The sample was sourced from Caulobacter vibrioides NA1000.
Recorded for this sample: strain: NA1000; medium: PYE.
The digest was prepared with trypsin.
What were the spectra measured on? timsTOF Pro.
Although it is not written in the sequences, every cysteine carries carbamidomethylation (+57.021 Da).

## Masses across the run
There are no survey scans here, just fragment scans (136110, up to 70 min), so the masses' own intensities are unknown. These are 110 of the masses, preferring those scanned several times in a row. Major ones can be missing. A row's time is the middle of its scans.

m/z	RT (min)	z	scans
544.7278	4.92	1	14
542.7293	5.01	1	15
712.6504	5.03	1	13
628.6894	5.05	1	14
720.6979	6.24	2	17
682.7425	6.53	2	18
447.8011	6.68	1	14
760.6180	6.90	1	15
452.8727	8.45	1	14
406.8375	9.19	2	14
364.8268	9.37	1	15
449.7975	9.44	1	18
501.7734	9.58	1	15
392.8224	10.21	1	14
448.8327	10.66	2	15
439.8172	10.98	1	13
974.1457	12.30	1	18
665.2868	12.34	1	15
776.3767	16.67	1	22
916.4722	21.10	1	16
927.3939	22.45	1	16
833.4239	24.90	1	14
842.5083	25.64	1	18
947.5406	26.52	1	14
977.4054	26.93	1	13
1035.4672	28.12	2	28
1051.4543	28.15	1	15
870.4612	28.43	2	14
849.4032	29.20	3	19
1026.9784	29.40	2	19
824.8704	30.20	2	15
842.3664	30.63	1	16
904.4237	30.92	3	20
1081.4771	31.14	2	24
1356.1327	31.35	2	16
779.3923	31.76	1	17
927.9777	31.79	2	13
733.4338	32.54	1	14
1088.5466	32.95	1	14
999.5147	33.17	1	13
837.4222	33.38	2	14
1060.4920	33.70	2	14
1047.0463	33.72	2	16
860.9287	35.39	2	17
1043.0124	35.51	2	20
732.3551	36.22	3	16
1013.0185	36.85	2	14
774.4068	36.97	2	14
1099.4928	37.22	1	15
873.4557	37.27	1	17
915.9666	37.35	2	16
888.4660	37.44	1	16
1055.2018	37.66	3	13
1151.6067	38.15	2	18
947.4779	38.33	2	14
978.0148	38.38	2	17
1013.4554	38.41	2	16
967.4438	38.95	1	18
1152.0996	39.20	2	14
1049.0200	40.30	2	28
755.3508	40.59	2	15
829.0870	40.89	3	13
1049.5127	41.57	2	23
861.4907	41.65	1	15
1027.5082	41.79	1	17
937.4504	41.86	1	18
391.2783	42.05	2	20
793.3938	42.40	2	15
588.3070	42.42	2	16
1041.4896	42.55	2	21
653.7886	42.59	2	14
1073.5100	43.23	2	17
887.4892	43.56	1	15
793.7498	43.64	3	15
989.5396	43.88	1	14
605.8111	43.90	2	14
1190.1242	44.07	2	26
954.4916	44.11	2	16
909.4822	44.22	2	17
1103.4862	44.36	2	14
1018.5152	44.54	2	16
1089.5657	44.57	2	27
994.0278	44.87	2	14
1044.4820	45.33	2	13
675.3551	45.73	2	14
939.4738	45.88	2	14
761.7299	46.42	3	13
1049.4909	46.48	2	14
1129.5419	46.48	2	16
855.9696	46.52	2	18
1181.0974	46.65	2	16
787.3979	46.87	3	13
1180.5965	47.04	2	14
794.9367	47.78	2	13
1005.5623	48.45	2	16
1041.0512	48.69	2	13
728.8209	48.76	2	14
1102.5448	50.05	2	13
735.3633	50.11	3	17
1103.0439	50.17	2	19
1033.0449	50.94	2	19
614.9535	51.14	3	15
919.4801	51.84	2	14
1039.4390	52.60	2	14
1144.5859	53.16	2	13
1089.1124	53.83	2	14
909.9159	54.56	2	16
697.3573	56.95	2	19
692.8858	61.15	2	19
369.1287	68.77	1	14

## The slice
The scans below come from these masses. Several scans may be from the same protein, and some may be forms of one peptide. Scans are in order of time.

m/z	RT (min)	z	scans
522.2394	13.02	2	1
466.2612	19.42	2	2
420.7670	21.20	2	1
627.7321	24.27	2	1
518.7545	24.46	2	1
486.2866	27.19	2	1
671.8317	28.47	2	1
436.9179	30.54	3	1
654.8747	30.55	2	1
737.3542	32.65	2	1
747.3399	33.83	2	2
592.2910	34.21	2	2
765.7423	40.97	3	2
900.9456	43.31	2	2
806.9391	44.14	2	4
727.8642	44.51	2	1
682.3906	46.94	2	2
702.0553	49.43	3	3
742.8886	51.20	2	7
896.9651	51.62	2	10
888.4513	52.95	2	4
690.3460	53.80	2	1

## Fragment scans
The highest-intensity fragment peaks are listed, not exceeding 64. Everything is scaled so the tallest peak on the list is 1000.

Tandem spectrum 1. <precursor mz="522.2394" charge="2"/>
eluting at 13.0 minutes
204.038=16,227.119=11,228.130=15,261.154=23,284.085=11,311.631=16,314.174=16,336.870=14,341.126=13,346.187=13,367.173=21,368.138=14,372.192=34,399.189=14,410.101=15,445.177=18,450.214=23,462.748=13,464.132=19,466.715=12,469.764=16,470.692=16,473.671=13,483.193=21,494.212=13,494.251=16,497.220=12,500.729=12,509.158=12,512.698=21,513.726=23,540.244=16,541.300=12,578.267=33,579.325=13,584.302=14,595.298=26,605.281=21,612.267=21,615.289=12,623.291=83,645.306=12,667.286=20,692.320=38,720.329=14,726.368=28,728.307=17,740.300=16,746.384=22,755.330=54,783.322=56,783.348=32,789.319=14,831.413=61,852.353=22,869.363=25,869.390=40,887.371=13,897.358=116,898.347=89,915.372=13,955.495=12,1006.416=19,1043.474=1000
Hits:
1. RAYMTCNK	toss-up
Source protein: Serine hydroxymethyltransferase (glyA, Q9A8J6), if the peptide is right
Peaks accounted for: 261.15: y2, 887.37: y7, 623.29: b5, 783.32: b6, 897.36: b7, 869.36: y7-H2O, 605.28: b5-H2O, 595.30: a5, 755.33: a6, 513.73: precursor-NH3²⁺, 1043.47: precursor

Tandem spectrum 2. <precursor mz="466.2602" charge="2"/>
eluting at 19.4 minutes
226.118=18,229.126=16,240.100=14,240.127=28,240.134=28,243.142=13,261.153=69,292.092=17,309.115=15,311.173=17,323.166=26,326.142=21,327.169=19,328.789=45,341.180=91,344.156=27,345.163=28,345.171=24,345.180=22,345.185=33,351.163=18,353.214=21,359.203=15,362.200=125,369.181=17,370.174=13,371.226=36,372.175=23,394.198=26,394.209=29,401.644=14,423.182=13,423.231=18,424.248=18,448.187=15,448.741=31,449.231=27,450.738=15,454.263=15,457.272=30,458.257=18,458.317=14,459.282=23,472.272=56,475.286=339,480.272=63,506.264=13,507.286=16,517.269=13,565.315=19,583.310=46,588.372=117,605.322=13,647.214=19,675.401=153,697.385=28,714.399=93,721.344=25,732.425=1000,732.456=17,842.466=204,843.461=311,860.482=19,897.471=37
Hits:
1. AQGSILTNK	near certain
Source protein: Serine hydroxymethyltransferase (glyA, Q9A8J6)
Peaks accounted for: 261.15: y2, 362.20: y3, 475.29: y4, 588.37: y5, 675.40: y6, 732.43: y7, 860.48: y8, 344.16: b4, 243.14: y2-H2O, 345.18: y3-NH3, 457.27: y4-H2O, 458.26: y4-NH3, 842.47: y8-H2O, 843.46: y8-NH3, 240.10: b3-NH3, 326.14: b4-H2O, 229.13: a3, 371.23: int GSIL

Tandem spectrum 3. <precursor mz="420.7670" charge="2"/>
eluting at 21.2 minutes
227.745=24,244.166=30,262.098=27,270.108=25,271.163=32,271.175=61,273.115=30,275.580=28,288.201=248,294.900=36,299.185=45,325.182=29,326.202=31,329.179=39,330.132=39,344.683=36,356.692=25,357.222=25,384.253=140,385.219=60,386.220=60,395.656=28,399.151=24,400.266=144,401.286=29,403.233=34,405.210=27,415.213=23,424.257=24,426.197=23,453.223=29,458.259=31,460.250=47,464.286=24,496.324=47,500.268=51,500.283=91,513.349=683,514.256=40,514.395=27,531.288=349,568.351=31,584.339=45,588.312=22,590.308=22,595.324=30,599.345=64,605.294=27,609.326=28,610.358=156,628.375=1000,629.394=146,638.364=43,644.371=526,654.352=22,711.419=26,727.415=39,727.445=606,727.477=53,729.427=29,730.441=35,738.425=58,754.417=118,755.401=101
Hits:
1. LVDLRPK	near certain
Source protein: Serine hydroxymethyltransferase (glyA, Q9A8J6)
Peaks accounted for: 244.17: y2, 400.27: y3, 513.35: y4, 628.38: y5, 727.45: y6, 299.19: b5²⁺, 496.32: y4-NH3, 385.22: int DLR

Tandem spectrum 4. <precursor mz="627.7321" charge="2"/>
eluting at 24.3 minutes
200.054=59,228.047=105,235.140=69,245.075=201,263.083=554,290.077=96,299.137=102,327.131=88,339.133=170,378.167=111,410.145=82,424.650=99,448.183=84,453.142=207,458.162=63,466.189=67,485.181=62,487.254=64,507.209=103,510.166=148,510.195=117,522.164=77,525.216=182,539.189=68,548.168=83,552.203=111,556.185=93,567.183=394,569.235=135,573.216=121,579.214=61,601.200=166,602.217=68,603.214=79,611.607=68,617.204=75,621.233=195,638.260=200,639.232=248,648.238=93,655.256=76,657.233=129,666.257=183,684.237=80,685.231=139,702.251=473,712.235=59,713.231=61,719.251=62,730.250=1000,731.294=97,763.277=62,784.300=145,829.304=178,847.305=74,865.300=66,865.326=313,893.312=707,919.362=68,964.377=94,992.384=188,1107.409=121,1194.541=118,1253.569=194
Hits:
1. YYGGCEYVDE	near certain
Source protein: Serine hydroxymethyltransferase (glyA, Q9A8J6)
Peaks accounted for: 263.08: y2, 525.22: y4, 327.13: b2, 601.20: b5, 730.25: b6, 893.31: b7, 992.38: b8, 1107.41: b9, 245.08: y2-H2O, 507.21: y4-H2O, 712.24: b6-H2O, 299.14: a2, 702.25: a6, 964.38: a8, 378.17: int YVD, 453.14: int CEY, 510.17: int GCEY

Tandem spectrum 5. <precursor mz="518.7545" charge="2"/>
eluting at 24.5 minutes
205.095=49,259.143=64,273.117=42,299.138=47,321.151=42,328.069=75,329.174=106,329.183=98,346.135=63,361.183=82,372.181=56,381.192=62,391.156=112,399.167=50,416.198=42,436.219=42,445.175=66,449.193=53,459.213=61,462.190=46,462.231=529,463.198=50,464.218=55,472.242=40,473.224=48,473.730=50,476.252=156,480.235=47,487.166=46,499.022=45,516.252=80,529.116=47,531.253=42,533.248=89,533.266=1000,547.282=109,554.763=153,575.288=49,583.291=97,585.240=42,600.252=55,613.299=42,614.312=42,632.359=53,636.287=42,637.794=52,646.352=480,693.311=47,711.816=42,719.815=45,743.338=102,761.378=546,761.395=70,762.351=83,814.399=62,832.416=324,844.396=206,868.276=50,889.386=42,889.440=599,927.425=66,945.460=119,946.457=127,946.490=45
Hits:
1. FGADLATADR	near certain
Source protein: Serine hydroxymethyltransferase (glyA, Q9A8J6)
Peaks accounted for: 361.18: y3, 462.23: y4, 533.27: y5, 646.35: y6, 761.38: y7, 381.19: y7²⁺, 832.42: y8, 889.44: y9, 205.10: b2, 391.16: b4, 575.29: b6, 273.12: y2-NH3, 372.18: y7-H2O²⁺, 814.40: y8-H2O, 436.22: y9-H2O²⁺, 844.40: b9-H2O

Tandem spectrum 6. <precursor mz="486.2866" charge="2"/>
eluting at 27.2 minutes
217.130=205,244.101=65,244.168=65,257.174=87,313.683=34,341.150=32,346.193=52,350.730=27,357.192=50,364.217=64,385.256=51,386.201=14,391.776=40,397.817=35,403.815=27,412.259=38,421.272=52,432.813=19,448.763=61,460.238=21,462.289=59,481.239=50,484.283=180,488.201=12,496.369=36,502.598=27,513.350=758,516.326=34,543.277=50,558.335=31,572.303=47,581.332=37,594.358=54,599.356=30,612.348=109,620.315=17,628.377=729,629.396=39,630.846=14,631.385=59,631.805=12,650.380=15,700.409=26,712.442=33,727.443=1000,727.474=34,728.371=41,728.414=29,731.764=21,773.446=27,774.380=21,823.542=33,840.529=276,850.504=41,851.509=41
Compared with scan 3, the neutral mass is about 131.04 Da heavier. The peaks in common include that scan's y2, y4, y5 and y6.
Hits:
1. MLVDLRPK	near certain
Source protein: Serine hydroxymethyltransferase (glyA, Q9A8J6)
Peaks accounted for: 244.17: y2, 513.35: y4, 628.38: y5, 727.44: y6, 840.53: y7, 572.30: b5, 728.41: b6, 412.26: y7-NH3²⁺

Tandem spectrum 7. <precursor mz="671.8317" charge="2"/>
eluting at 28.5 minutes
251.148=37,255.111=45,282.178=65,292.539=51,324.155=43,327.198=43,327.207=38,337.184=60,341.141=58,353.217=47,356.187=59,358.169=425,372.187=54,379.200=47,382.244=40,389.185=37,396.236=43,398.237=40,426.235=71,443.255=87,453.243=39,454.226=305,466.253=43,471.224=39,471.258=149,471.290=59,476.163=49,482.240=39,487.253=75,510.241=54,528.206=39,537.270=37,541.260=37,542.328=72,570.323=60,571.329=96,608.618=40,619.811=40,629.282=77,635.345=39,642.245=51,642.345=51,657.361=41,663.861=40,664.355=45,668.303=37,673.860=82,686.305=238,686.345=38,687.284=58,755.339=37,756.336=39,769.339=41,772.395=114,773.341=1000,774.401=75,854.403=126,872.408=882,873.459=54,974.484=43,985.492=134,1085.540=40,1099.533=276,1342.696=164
Hits:
1. SGVNIVSGGTDSHL	near certain
Source protein: Serine hydroxymethyltransferase (glyA, Q9A8J6)
Peaks accounted for: 356.19: y3, 471.22: y4, 629.28: y6, 686.31: y7, 773.34: y8, 872.41: y9, 985.49: y10, 1099.53: y11, 358.17: b4, 471.26: b5, 570.32: b6, 657.36: b7, 251.15: y2-H2O, 668.30: y7-H2O, 755.34: y8-H2O, 854.40: y9-H2O, 541.26: y11-H2O²⁺, 619.81: y13-NH3²⁺, 341.14: b4-NH3, 453.24: b5-H2O, 454.23: b5-NH3, 542.33: a6

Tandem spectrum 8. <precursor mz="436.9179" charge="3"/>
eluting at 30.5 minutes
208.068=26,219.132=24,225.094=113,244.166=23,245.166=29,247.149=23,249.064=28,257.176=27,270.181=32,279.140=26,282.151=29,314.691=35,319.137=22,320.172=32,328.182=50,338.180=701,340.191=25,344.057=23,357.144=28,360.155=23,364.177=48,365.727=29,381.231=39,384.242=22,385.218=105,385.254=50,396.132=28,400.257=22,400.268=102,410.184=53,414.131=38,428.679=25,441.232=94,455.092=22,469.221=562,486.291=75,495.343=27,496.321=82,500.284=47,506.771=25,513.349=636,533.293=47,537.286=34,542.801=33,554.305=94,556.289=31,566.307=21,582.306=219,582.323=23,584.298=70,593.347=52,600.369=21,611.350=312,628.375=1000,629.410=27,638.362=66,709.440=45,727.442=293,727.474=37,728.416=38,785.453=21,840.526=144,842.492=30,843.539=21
Relative to scan 6, the neutral mass is about 337.17 Da heavier. Shared peaks include that scan's y2, y4, y5, y6 and y7.
Hits:
1. SHLMLVDLRPK	near certain
Source protein: Serine hydroxymethyltransferase (glyA, Q9A8J6)
Peaks accounted for: 244.17: y2, 400.27: y3, 513.35: y4, 257.18: y4²⁺, 628.38: y5, 314.69: y5²⁺, 727.44: y6, 840.53: y7, 486.29: y8²⁺, 611.35: y10²⁺, 225.09: b2, 338.18: b3, 469.22: b4, 582.31: b5, 533.29: b9²⁺, 496.32: y4-NH3, 709.44: y6-H2O, 320.17: b3-H2O, 554.31: a5, 385.22: int DLR

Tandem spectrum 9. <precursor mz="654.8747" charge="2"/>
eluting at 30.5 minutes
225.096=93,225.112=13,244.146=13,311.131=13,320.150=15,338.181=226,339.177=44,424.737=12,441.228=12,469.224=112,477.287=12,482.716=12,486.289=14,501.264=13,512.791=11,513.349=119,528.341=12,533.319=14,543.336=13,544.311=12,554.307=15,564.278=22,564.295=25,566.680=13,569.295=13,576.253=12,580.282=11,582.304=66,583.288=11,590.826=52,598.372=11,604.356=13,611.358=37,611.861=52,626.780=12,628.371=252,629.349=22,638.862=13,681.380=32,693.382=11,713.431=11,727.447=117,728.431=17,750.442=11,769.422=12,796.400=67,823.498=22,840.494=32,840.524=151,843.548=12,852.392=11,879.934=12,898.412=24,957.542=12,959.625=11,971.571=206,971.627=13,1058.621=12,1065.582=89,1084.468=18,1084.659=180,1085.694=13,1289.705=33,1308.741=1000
Same neutral mass as scan 8, at another charge and at about the same time. The peaks in common include that scan's b4, b5, y4, y5, y6, y7, y8²⁺ and y10²⁺.
Hits:
1. SHLMLVDLRPK	near certain
Source protein: Serine hydroxymethyltransferase (glyA, Q9A8J6)
Peaks accounted for: 513.35: y4, 628.37: y5, 727.45: y6, 840.52: y7, 971.57: y8, 486.29: y8²⁺, 1084.66: y9, 611.36: y10²⁺, 225.10: b2, 338.18: b3, 469.22: b4, 582.30: b5, 681.38: b6, 796.40: b7, 1065.58: b9, 823.50: y7-NH3, 477.29: y8-H2O²⁺, 564.30: b5-H2O, 441.23: a4, 554.31: a5, 1308.74: precursor, 611.86: y10²⁺+i

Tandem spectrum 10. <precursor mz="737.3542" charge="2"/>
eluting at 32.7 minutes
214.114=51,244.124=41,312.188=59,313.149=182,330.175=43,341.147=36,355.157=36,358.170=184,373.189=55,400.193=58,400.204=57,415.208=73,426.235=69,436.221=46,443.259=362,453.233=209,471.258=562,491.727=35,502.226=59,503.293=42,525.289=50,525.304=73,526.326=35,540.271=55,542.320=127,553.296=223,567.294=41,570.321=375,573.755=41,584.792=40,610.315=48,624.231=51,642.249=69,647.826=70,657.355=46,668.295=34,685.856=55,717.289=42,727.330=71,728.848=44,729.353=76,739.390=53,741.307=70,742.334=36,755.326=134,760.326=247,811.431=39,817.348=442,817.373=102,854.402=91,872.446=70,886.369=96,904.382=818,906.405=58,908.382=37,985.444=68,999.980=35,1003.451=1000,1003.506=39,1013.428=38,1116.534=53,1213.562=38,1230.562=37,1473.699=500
Compared with scan 7, the neutral mass is about 131.05 Da heavier. The peaks in common include that scan's b4, b5, b6 and b7. Moved by the same mass: that scan's y6 to 760.33 (y7 here), y7 to 817.35 (y8 here), y8 to 904.38 (y9 here), y9 to 1003.45 (y10 here), y10 to 1116.53 (y11 here).
Hits:
1. SGVNIVSGGTDSHLM	near certain
Source protein: Serine hydroxymethyltransferase (glyA, Q9A8J6)
Peaks accounted for: 400.20: y3, 760.33: y7, 817.35: y8, 904.38: y9, 1003.45: y10, 502.23: y10²⁺, 1116.53: y11, 1230.56: y12, 358.17: b4, 471.26: b5, 570.32: b6, 657.36: b7, 872.45: b10, 886.37: y9-H2O, 985.44: y10-H2O, 1213.56: y12-NH3, 341.15: b4-NH3, 553.30: b6-NH3, 330.18: a4, 443.26: a5, 728.85: precursor-NH3²⁺, 1473.70: precursor, 729.35: precursor-NH3²⁺+i

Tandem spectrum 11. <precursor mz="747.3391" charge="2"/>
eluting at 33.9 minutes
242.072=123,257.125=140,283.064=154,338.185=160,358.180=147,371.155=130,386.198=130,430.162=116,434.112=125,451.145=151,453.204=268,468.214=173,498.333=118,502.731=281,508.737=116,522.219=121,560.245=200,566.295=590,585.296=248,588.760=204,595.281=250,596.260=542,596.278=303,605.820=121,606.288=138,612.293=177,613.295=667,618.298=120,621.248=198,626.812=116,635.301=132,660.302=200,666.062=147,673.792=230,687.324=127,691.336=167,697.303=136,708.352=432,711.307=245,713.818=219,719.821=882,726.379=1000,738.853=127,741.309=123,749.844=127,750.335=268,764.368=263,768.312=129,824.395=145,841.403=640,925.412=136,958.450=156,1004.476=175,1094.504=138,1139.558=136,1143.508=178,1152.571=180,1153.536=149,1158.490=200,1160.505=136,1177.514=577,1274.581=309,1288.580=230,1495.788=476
Hits:
1. QQDQLIDYDGVAE	likely
Source protein: Serine hydroxymethyltransferase (glyA, Q9A8J6), if the peptide is right
Peaks accounted for: 768.31: y7, 257.13: b2, 613.30: b5, 726.38: b6, 841.40: b7, 1004.48: b8, 595.28: b5-H2O, 596.26: b5-NH3, 1158.49: b10-H2O, 585.30: a5, 451.15: int DYDG

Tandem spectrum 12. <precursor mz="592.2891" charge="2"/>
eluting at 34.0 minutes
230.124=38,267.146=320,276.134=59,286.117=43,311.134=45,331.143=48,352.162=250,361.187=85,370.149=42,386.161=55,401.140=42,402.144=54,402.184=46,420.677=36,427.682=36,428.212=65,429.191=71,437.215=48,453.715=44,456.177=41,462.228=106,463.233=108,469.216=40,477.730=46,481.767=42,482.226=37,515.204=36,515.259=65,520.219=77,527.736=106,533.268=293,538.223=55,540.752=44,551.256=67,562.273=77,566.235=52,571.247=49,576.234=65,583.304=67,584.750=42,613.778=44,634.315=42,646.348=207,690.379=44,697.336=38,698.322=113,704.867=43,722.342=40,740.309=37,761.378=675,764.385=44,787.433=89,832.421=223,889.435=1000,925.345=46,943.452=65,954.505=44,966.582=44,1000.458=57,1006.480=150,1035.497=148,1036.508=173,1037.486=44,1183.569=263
Against scan 5, this peptide measures about 147.07 Da heavier. The peaks in common include that scan's y3, y4, y5, y6, y7, y8 and y9. Moved by the same mass: that scan's b2 to 352.16 (b3 here), b4 to 538.22 (b5 here), b6 to 722.34 (b7 here).
Hits:
1. FFGADLATADR	near certain
Source protein: Serine hydroxymethyltransferase (glyA, Q9A8J6)
Peaks accounted for: 361.19: y3, 462.23: y4, 533.27: y5, 646.35: y6, 761.38: y7, 832.42: y8, 889.44: y9, 1036.51: y10, 352.16: b3, 538.22: b5, 722.34: b7, 515.26: y5-H2O, 520.22: b5-H2O, 267.15: a2, 1183.57: precursor, 276.13: int FGA

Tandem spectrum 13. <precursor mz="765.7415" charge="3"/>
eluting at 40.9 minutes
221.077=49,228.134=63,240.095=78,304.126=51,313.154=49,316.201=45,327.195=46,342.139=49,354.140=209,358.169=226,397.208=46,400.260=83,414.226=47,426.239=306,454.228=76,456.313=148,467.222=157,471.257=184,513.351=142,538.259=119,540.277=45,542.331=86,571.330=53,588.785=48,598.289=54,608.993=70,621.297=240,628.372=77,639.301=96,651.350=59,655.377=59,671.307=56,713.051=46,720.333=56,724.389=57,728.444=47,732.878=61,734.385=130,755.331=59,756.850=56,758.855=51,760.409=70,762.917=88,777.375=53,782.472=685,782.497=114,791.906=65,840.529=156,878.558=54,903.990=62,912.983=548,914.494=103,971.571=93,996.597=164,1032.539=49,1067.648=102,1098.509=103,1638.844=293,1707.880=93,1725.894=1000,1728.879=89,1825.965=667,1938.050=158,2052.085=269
Relative to scan 10, this peptide measures about 821.51 Da heavier. Shared peaks include that scan's b4 and b5. Shifted by that mass, divided by the ion's charge: scan 10's y8 to 1638.84 (y15 here), y9 to 1725.89 (y16 here), y10²⁺ to 912.98 (y17²⁺ here), y11 to 1938.05 (y18 here).
Hits:
1. SGVNIVSGGTDSHLMLVDLRPK	near certain
Source protein: Serine hydroxymethyltransferase (glyA, Q9A8J6)
Peaks accounted for: 400.26: y3, 513.35: y4, 628.37: y5, 840.53: y7, 971.57: y8, 762.92: y13²⁺, 1638.84: y15, 1725.89: y16, 912.98: y17²⁺, 1938.05: y18, 358.17: b4, 471.26: b5, 1707.88: y16-H2O, 903.99: y17-H2O²⁺, 454.23: b5-NH3, 228.13: int NI

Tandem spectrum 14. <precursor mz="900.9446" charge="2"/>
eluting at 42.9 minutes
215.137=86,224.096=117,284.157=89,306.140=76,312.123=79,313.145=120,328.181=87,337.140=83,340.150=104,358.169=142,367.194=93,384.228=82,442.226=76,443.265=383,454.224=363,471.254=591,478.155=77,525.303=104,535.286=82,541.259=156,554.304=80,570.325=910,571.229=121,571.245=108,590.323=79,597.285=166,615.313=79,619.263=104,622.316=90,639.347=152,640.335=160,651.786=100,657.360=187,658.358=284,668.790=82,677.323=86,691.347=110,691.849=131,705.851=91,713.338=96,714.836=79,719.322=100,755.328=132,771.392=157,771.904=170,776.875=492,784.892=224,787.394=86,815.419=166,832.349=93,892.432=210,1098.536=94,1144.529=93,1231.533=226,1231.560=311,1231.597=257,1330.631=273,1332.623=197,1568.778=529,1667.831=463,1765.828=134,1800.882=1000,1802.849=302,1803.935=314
Against scan 10, this peptide measures about 327.18 Da heavier. The peaks in common include that scan's b4, b5, b6 and b7. Moved by the same mass: that scan's y8 to 1144.53 (y11 here), y9 to 1231.56 (y12 here), y10 to 1330.63 (y13 here).
Hits:
1. SGVNIVSGGTDSHLMLVD	very likely
Source protein: Serine hydroxymethyltransferase (glyA, Q9A8J6)
Peaks accounted for: 590.32: y5, 1144.53: y11, 1231.56: y12, 1330.63: y13, 358.17: b4, 471.25: b5, 570.33: b6, 657.36: b7, 771.39: b9, 1568.78: b16, 784.89: b16²⁺, 1667.83: b17, 328.18: y3-H2O, 454.22: b5-NH3, 639.35: b7-H2O, 640.34: b7-NH3, 597.29: b13-H2O²⁺, 892.43: precursor-NH3²⁺, 1800.88: precursor

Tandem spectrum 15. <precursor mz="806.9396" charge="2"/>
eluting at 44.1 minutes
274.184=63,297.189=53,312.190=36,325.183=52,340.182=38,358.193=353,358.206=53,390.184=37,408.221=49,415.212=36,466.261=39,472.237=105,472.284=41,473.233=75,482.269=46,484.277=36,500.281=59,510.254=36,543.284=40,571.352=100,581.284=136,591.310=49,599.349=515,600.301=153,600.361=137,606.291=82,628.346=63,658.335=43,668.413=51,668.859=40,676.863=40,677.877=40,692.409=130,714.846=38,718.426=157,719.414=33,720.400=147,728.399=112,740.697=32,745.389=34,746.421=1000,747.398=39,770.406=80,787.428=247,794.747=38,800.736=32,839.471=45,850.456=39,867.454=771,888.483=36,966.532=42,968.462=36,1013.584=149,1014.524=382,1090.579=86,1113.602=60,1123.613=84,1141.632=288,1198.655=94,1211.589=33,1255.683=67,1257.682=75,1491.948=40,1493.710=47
Hits:
1. KVNSAVFPGLQGGPLE	near certain
Source protein: Serine hydroxymethyltransferase (glyA, Q9A8J6)
Peaks accounted for: 358.19: y3, 415.21: y4, 472.24: y5, 600.30: y6, 770.41: y8, 867.45: y9, 1014.52: y10, 1113.60: y11, 500.28: b5, 599.35: b6, 746.42: b7, 1013.58: b10, 1141.63: b11, 1198.66: b12, 1255.68: b13, 628.35: b13²⁺, 676.86: b14²⁺, 340.18: y3-H2O, 325.18: b3-NH3, 482.27: b5-H2O, 728.40: b7-H2O, 1123.61: b11-H2O, 591.31: b12-NH3²⁺, 472.28: a5, 571.35: a6, 718.43: a7

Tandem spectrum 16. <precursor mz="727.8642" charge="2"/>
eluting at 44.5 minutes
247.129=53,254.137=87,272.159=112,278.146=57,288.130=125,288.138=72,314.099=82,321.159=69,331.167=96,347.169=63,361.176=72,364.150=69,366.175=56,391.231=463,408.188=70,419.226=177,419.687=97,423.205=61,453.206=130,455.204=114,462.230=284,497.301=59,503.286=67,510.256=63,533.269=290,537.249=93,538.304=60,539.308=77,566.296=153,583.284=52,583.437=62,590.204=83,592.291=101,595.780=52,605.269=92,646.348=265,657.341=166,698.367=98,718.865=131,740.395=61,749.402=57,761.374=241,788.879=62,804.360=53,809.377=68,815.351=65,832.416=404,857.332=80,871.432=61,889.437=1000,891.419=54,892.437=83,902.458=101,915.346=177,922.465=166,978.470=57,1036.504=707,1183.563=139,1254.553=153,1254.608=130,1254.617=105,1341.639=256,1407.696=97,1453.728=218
Compared with scan 12, the neutral mass is about 271.15 Da heavier. The peaks in common include scan 12's y4, y5, y6, y7, y8, y9 and y10. Shifted by that mass: that scan's b5 to 809.38 (b8 here).
Hits:
1. LSAFFGADLATADR	near certain
Source protein: Serine hydroxymethyltransferase (glyA, Q9A8J6)
Peaks accounted for: 462.23: y4, 533.27: y5, 646.35: y6, 761.37: y7, 832.42: y8, 889.44: y9, 1036.50: y10, 1183.56: y11, 592.29: y11²⁺, 1254.61: y12, 1341.64: y13, 272.16: b3, 419.23: b4, 566.30: b5, 809.38: b8, 922.47: b9, 871.43: y9-H2O, 583.28: y11-H2O²⁺, 391.23: a4, 538.30: a5, 718.87: precursor-H2O²⁺, 423.21: int AFFG

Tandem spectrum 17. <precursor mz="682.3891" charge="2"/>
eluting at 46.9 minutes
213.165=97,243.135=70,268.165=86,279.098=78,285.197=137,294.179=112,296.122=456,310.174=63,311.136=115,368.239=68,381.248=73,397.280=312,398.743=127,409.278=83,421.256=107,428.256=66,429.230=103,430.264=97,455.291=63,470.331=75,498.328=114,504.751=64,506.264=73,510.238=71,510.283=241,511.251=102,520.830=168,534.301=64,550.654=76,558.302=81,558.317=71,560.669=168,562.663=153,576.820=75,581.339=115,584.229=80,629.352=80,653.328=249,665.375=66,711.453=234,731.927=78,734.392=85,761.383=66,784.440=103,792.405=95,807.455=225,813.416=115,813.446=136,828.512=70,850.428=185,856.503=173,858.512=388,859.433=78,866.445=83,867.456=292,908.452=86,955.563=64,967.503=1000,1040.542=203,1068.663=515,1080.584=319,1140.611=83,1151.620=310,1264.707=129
Hits:
1. VLALTGRFPIYN	near certain
Source protein: Serine hydroxymethyltransferase (glyA, Q9A8J6)
Peaks accounted for: 296.12: y2, 506.26: y4, 653.33: y5, 866.45: y7, 967.50: y8, 1080.58: y9, 1151.62: y10, 1264.71: y11, 397.28: b4, 498.33: b5, 711.45: b7, 858.51: b8, 955.56: b9, 1068.66: b10, 279.10: y2-NH3, 792.41: y6-NH3, 421.26: b8-NH3²⁺, 470.33: a5

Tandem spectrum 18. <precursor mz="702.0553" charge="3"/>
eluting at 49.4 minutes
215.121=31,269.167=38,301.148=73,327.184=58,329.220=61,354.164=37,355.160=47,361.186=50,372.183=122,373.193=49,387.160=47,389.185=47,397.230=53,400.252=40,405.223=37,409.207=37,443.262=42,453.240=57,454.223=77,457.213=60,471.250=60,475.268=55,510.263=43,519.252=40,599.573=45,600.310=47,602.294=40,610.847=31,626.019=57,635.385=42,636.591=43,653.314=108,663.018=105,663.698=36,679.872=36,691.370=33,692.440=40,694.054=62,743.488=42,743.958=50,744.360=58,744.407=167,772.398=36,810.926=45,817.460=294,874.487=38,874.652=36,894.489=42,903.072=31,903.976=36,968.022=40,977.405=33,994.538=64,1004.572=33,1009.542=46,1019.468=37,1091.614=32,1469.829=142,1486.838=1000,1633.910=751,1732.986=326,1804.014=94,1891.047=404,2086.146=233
Hits:
1. VNSAVFPGLQGGPLEHVIAAK	very likely
Source protein: Serine hydroxymethyltransferase (glyA, Q9A8J6)
Peaks accounted for: 1091.61: y11, 1486.84: y15, 1633.91: y16, 817.46: y16²⁺, 1732.99: y17, 1804.01: y18, 1891.05: y19, 301.15: b3, 372.18: b4, 471.25: b5, 772.40: b8, 1469.83: y15-NH3, 994.54: y20-NH3²⁺, 355.16: b4-NH3, 453.24: b5-H2O, 454.22: b5-NH3, 600.31: b6-H2O, 443.26: a5, 744.41: a8

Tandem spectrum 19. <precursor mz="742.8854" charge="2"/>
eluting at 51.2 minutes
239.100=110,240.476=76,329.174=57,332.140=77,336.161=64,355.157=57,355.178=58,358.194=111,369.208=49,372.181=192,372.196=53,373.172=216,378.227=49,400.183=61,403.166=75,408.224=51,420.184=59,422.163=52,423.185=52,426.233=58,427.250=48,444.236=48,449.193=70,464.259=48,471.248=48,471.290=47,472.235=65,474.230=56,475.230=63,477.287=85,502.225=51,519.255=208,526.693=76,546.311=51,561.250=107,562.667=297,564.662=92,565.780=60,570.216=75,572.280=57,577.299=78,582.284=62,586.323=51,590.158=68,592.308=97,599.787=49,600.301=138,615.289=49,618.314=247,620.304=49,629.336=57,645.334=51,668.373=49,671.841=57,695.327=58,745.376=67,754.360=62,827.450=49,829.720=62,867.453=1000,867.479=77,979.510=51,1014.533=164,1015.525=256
Compared with scan 15, the neutral mass is about 128.11 Da lighter. Recurring here: that scan's y3, y5, y6, y9 and y10. Moved by the same mass: that scan's b5 to 372.18 (b4 here), b6 to 471.25 (b5 here), b7 to 618.31 (b6 here).
Hits:
1. VNSAVFPGLQGGPLE	likely
Source protein: Serine hydroxymethyltransferase (glyA, Q9A8J6), if the peptide is right
Peaks accounted for: 358.19: y3, 472.24: y5, 600.30: y6, 867.45: y9, 1014.53: y10, 372.18: b4, 471.25: b5, 618.31: b6, 582.28: y6-H2O, 355.16: b4-NH3, 867.48: b9-H2O

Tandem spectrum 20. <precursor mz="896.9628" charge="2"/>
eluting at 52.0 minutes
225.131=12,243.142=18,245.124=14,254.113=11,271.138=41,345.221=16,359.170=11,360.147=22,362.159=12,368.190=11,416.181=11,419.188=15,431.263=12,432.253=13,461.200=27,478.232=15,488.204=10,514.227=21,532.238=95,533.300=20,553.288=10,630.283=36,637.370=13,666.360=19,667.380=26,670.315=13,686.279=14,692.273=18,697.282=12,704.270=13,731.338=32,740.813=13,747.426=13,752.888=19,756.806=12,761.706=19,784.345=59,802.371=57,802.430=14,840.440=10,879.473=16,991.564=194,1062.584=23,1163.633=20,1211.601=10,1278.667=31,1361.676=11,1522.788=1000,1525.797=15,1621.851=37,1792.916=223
Hits:
1. NGVPFDTAPFTITSGIR	near certain
Source protein: Serine hydroxymethyltransferase (glyA, Q9A8J6)
Peaks accounted for: 345.22: y3, 432.25: y4, 533.30: y5, 747.43: y7, 991.56: y9, 1062.58: y10, 1163.63: y11, 1278.67: y12, 1522.79: y14, 1621.85: y15, 271.14: b3, 368.19: b4, 630.28: b6, 731.34: b7, 802.37: b8, 1361.68: b13, 752.89: y14-H2O²⁺, 802.43: y15-H2O²⁺, 254.11: b3-NH3, 784.35: b8-H2O, 243.14: a3, 1792.92: precursor, 461.20: int PFDT, 532.24: int PFDTA

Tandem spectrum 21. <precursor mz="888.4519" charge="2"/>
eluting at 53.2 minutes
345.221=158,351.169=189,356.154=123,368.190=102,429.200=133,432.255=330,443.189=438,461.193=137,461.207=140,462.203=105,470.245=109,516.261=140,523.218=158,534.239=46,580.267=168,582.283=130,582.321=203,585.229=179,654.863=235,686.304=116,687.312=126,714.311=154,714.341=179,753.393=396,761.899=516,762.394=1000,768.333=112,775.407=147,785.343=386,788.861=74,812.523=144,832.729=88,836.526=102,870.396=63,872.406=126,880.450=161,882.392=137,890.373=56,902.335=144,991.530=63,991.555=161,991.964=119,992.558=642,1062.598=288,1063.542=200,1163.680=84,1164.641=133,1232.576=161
Relative to scan 20, the neutral mass is about 17.02 Da lighter. Recurring here: that scan's y3, y4, y9 and y10. Shifted by that mass: scan 20's b4 to 351.17, b7 to 714.31, b8 to 785.34.
Hits:
1. N(-nh3)GVPFDTAPFTITSGIR	likely
Source protein: Serine hydroxymethyltransferase (glyA, Q9A8J6), if the peptide is right
Peaks accounted for: 345.22: y3, 432.26: y4, 991.56: y9, 1062.60: y10, 582.32: y11²⁺, 761.90: y14²⁺, 351.17: b4, 714.31: b7, 785.34: b8, 882.39: b9, 753.39: y14-NH3²⁺, 768.33: b8-NH3

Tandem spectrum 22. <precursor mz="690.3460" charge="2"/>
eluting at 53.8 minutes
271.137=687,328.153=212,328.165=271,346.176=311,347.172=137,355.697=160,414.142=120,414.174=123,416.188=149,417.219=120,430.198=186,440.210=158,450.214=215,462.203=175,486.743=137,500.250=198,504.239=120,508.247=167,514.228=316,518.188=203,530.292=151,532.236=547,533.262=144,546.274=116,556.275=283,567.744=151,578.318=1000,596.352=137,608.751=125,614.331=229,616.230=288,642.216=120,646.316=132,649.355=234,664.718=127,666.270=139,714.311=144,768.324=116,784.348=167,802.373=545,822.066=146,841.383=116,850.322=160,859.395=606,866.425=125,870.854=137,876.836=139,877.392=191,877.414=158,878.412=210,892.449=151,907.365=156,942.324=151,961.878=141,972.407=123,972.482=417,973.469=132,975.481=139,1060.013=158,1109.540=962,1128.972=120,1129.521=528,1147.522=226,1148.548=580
Against scan 20, this peptide measures about 413.23 Da lighter. Shared peaks include scan 20's b3 and b8. Shifted by that mass: scan 20's y9 to 578.32 (y5 here), y10 to 649.36 (y6 here), y14 to 1109.54 (y10 here).
Hits:
1. NGVPFDTAPFTIT	likely
Source protein: Serine hydroxymethyltransferase (glyA, Q9A8J6), if the peptide is right
Peaks accounted for: 578.32: y5, 649.36: y6, 1109.54: y10, 271.14: b3, 802.37: b8, 1147.52: b11, 714.31: b7-NH3, 784.35: b8-H2O, 1129.52: b11-H2O, 328.17: int PFT-H2O, 346.18: int PFT, 532.24: int PFDTA

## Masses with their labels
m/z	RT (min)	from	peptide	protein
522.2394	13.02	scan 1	RAYMTCNK (uncertain)	glyA, if the peptide is right
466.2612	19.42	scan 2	AQGSILTNK	glyA
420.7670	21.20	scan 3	LVDLRPK	glyA
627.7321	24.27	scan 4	YYGGCEYVDE	glyA
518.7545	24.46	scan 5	FGADLATADR	glyA
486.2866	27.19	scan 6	MLVDLRPK	glyA
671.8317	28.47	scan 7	SGVNIVSGGTDSHL	glyA
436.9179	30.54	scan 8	SHLMLVDLRPK	glyA
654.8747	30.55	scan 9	SHLMLVDLRPK	glyA
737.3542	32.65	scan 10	SGVNIVSGGTDSHLM	glyA
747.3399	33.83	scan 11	QQDQLIDYDGVAE (uncertain)	glyA, if the peptide is right
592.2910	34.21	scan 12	FFGADLATADR	glyA
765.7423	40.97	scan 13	SGVNIVSGGTDSHLMLVDLRPK	glyA
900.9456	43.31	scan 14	SGVNIVSGGTDSHLMLVD	glyA
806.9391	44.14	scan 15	KVNSAVFPGLQGGPLE	glyA
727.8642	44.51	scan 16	LSAFFGADLATADR	glyA
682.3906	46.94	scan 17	VLALTGRFPIYN	glyA
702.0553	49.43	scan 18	VNSAVFPGLQGGPLEHVIAAK	glyA
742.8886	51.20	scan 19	VNSAVFPGLQGGPLE (uncertain)	glyA, if the peptide is right
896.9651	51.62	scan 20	NGVPFDTAPFTITSGIR	glyA
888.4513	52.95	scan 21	N(-nh3)GVPFDTAPFTITSGIR (uncertain)	glyA, if the peptide is right
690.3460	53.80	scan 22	NGVPFDTAPFTIT (uncertain)	glyA, if the peptide is right

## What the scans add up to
- Scans 2, 3, 4, 5, 6, 7, 8, 9, 10, 12, 13, 14, 15, 16, 17, 18 and 20: 16 peptides of Serine hydroxymethyltransferase (glyA, Q9A8J6). These scans cover residues 7-20, 53-61, 71-80, 257-278, 311-332, 353-369 and 418-429 of its 429 residues. Scans 1, 11, 19, 21 and 22 may belong here too.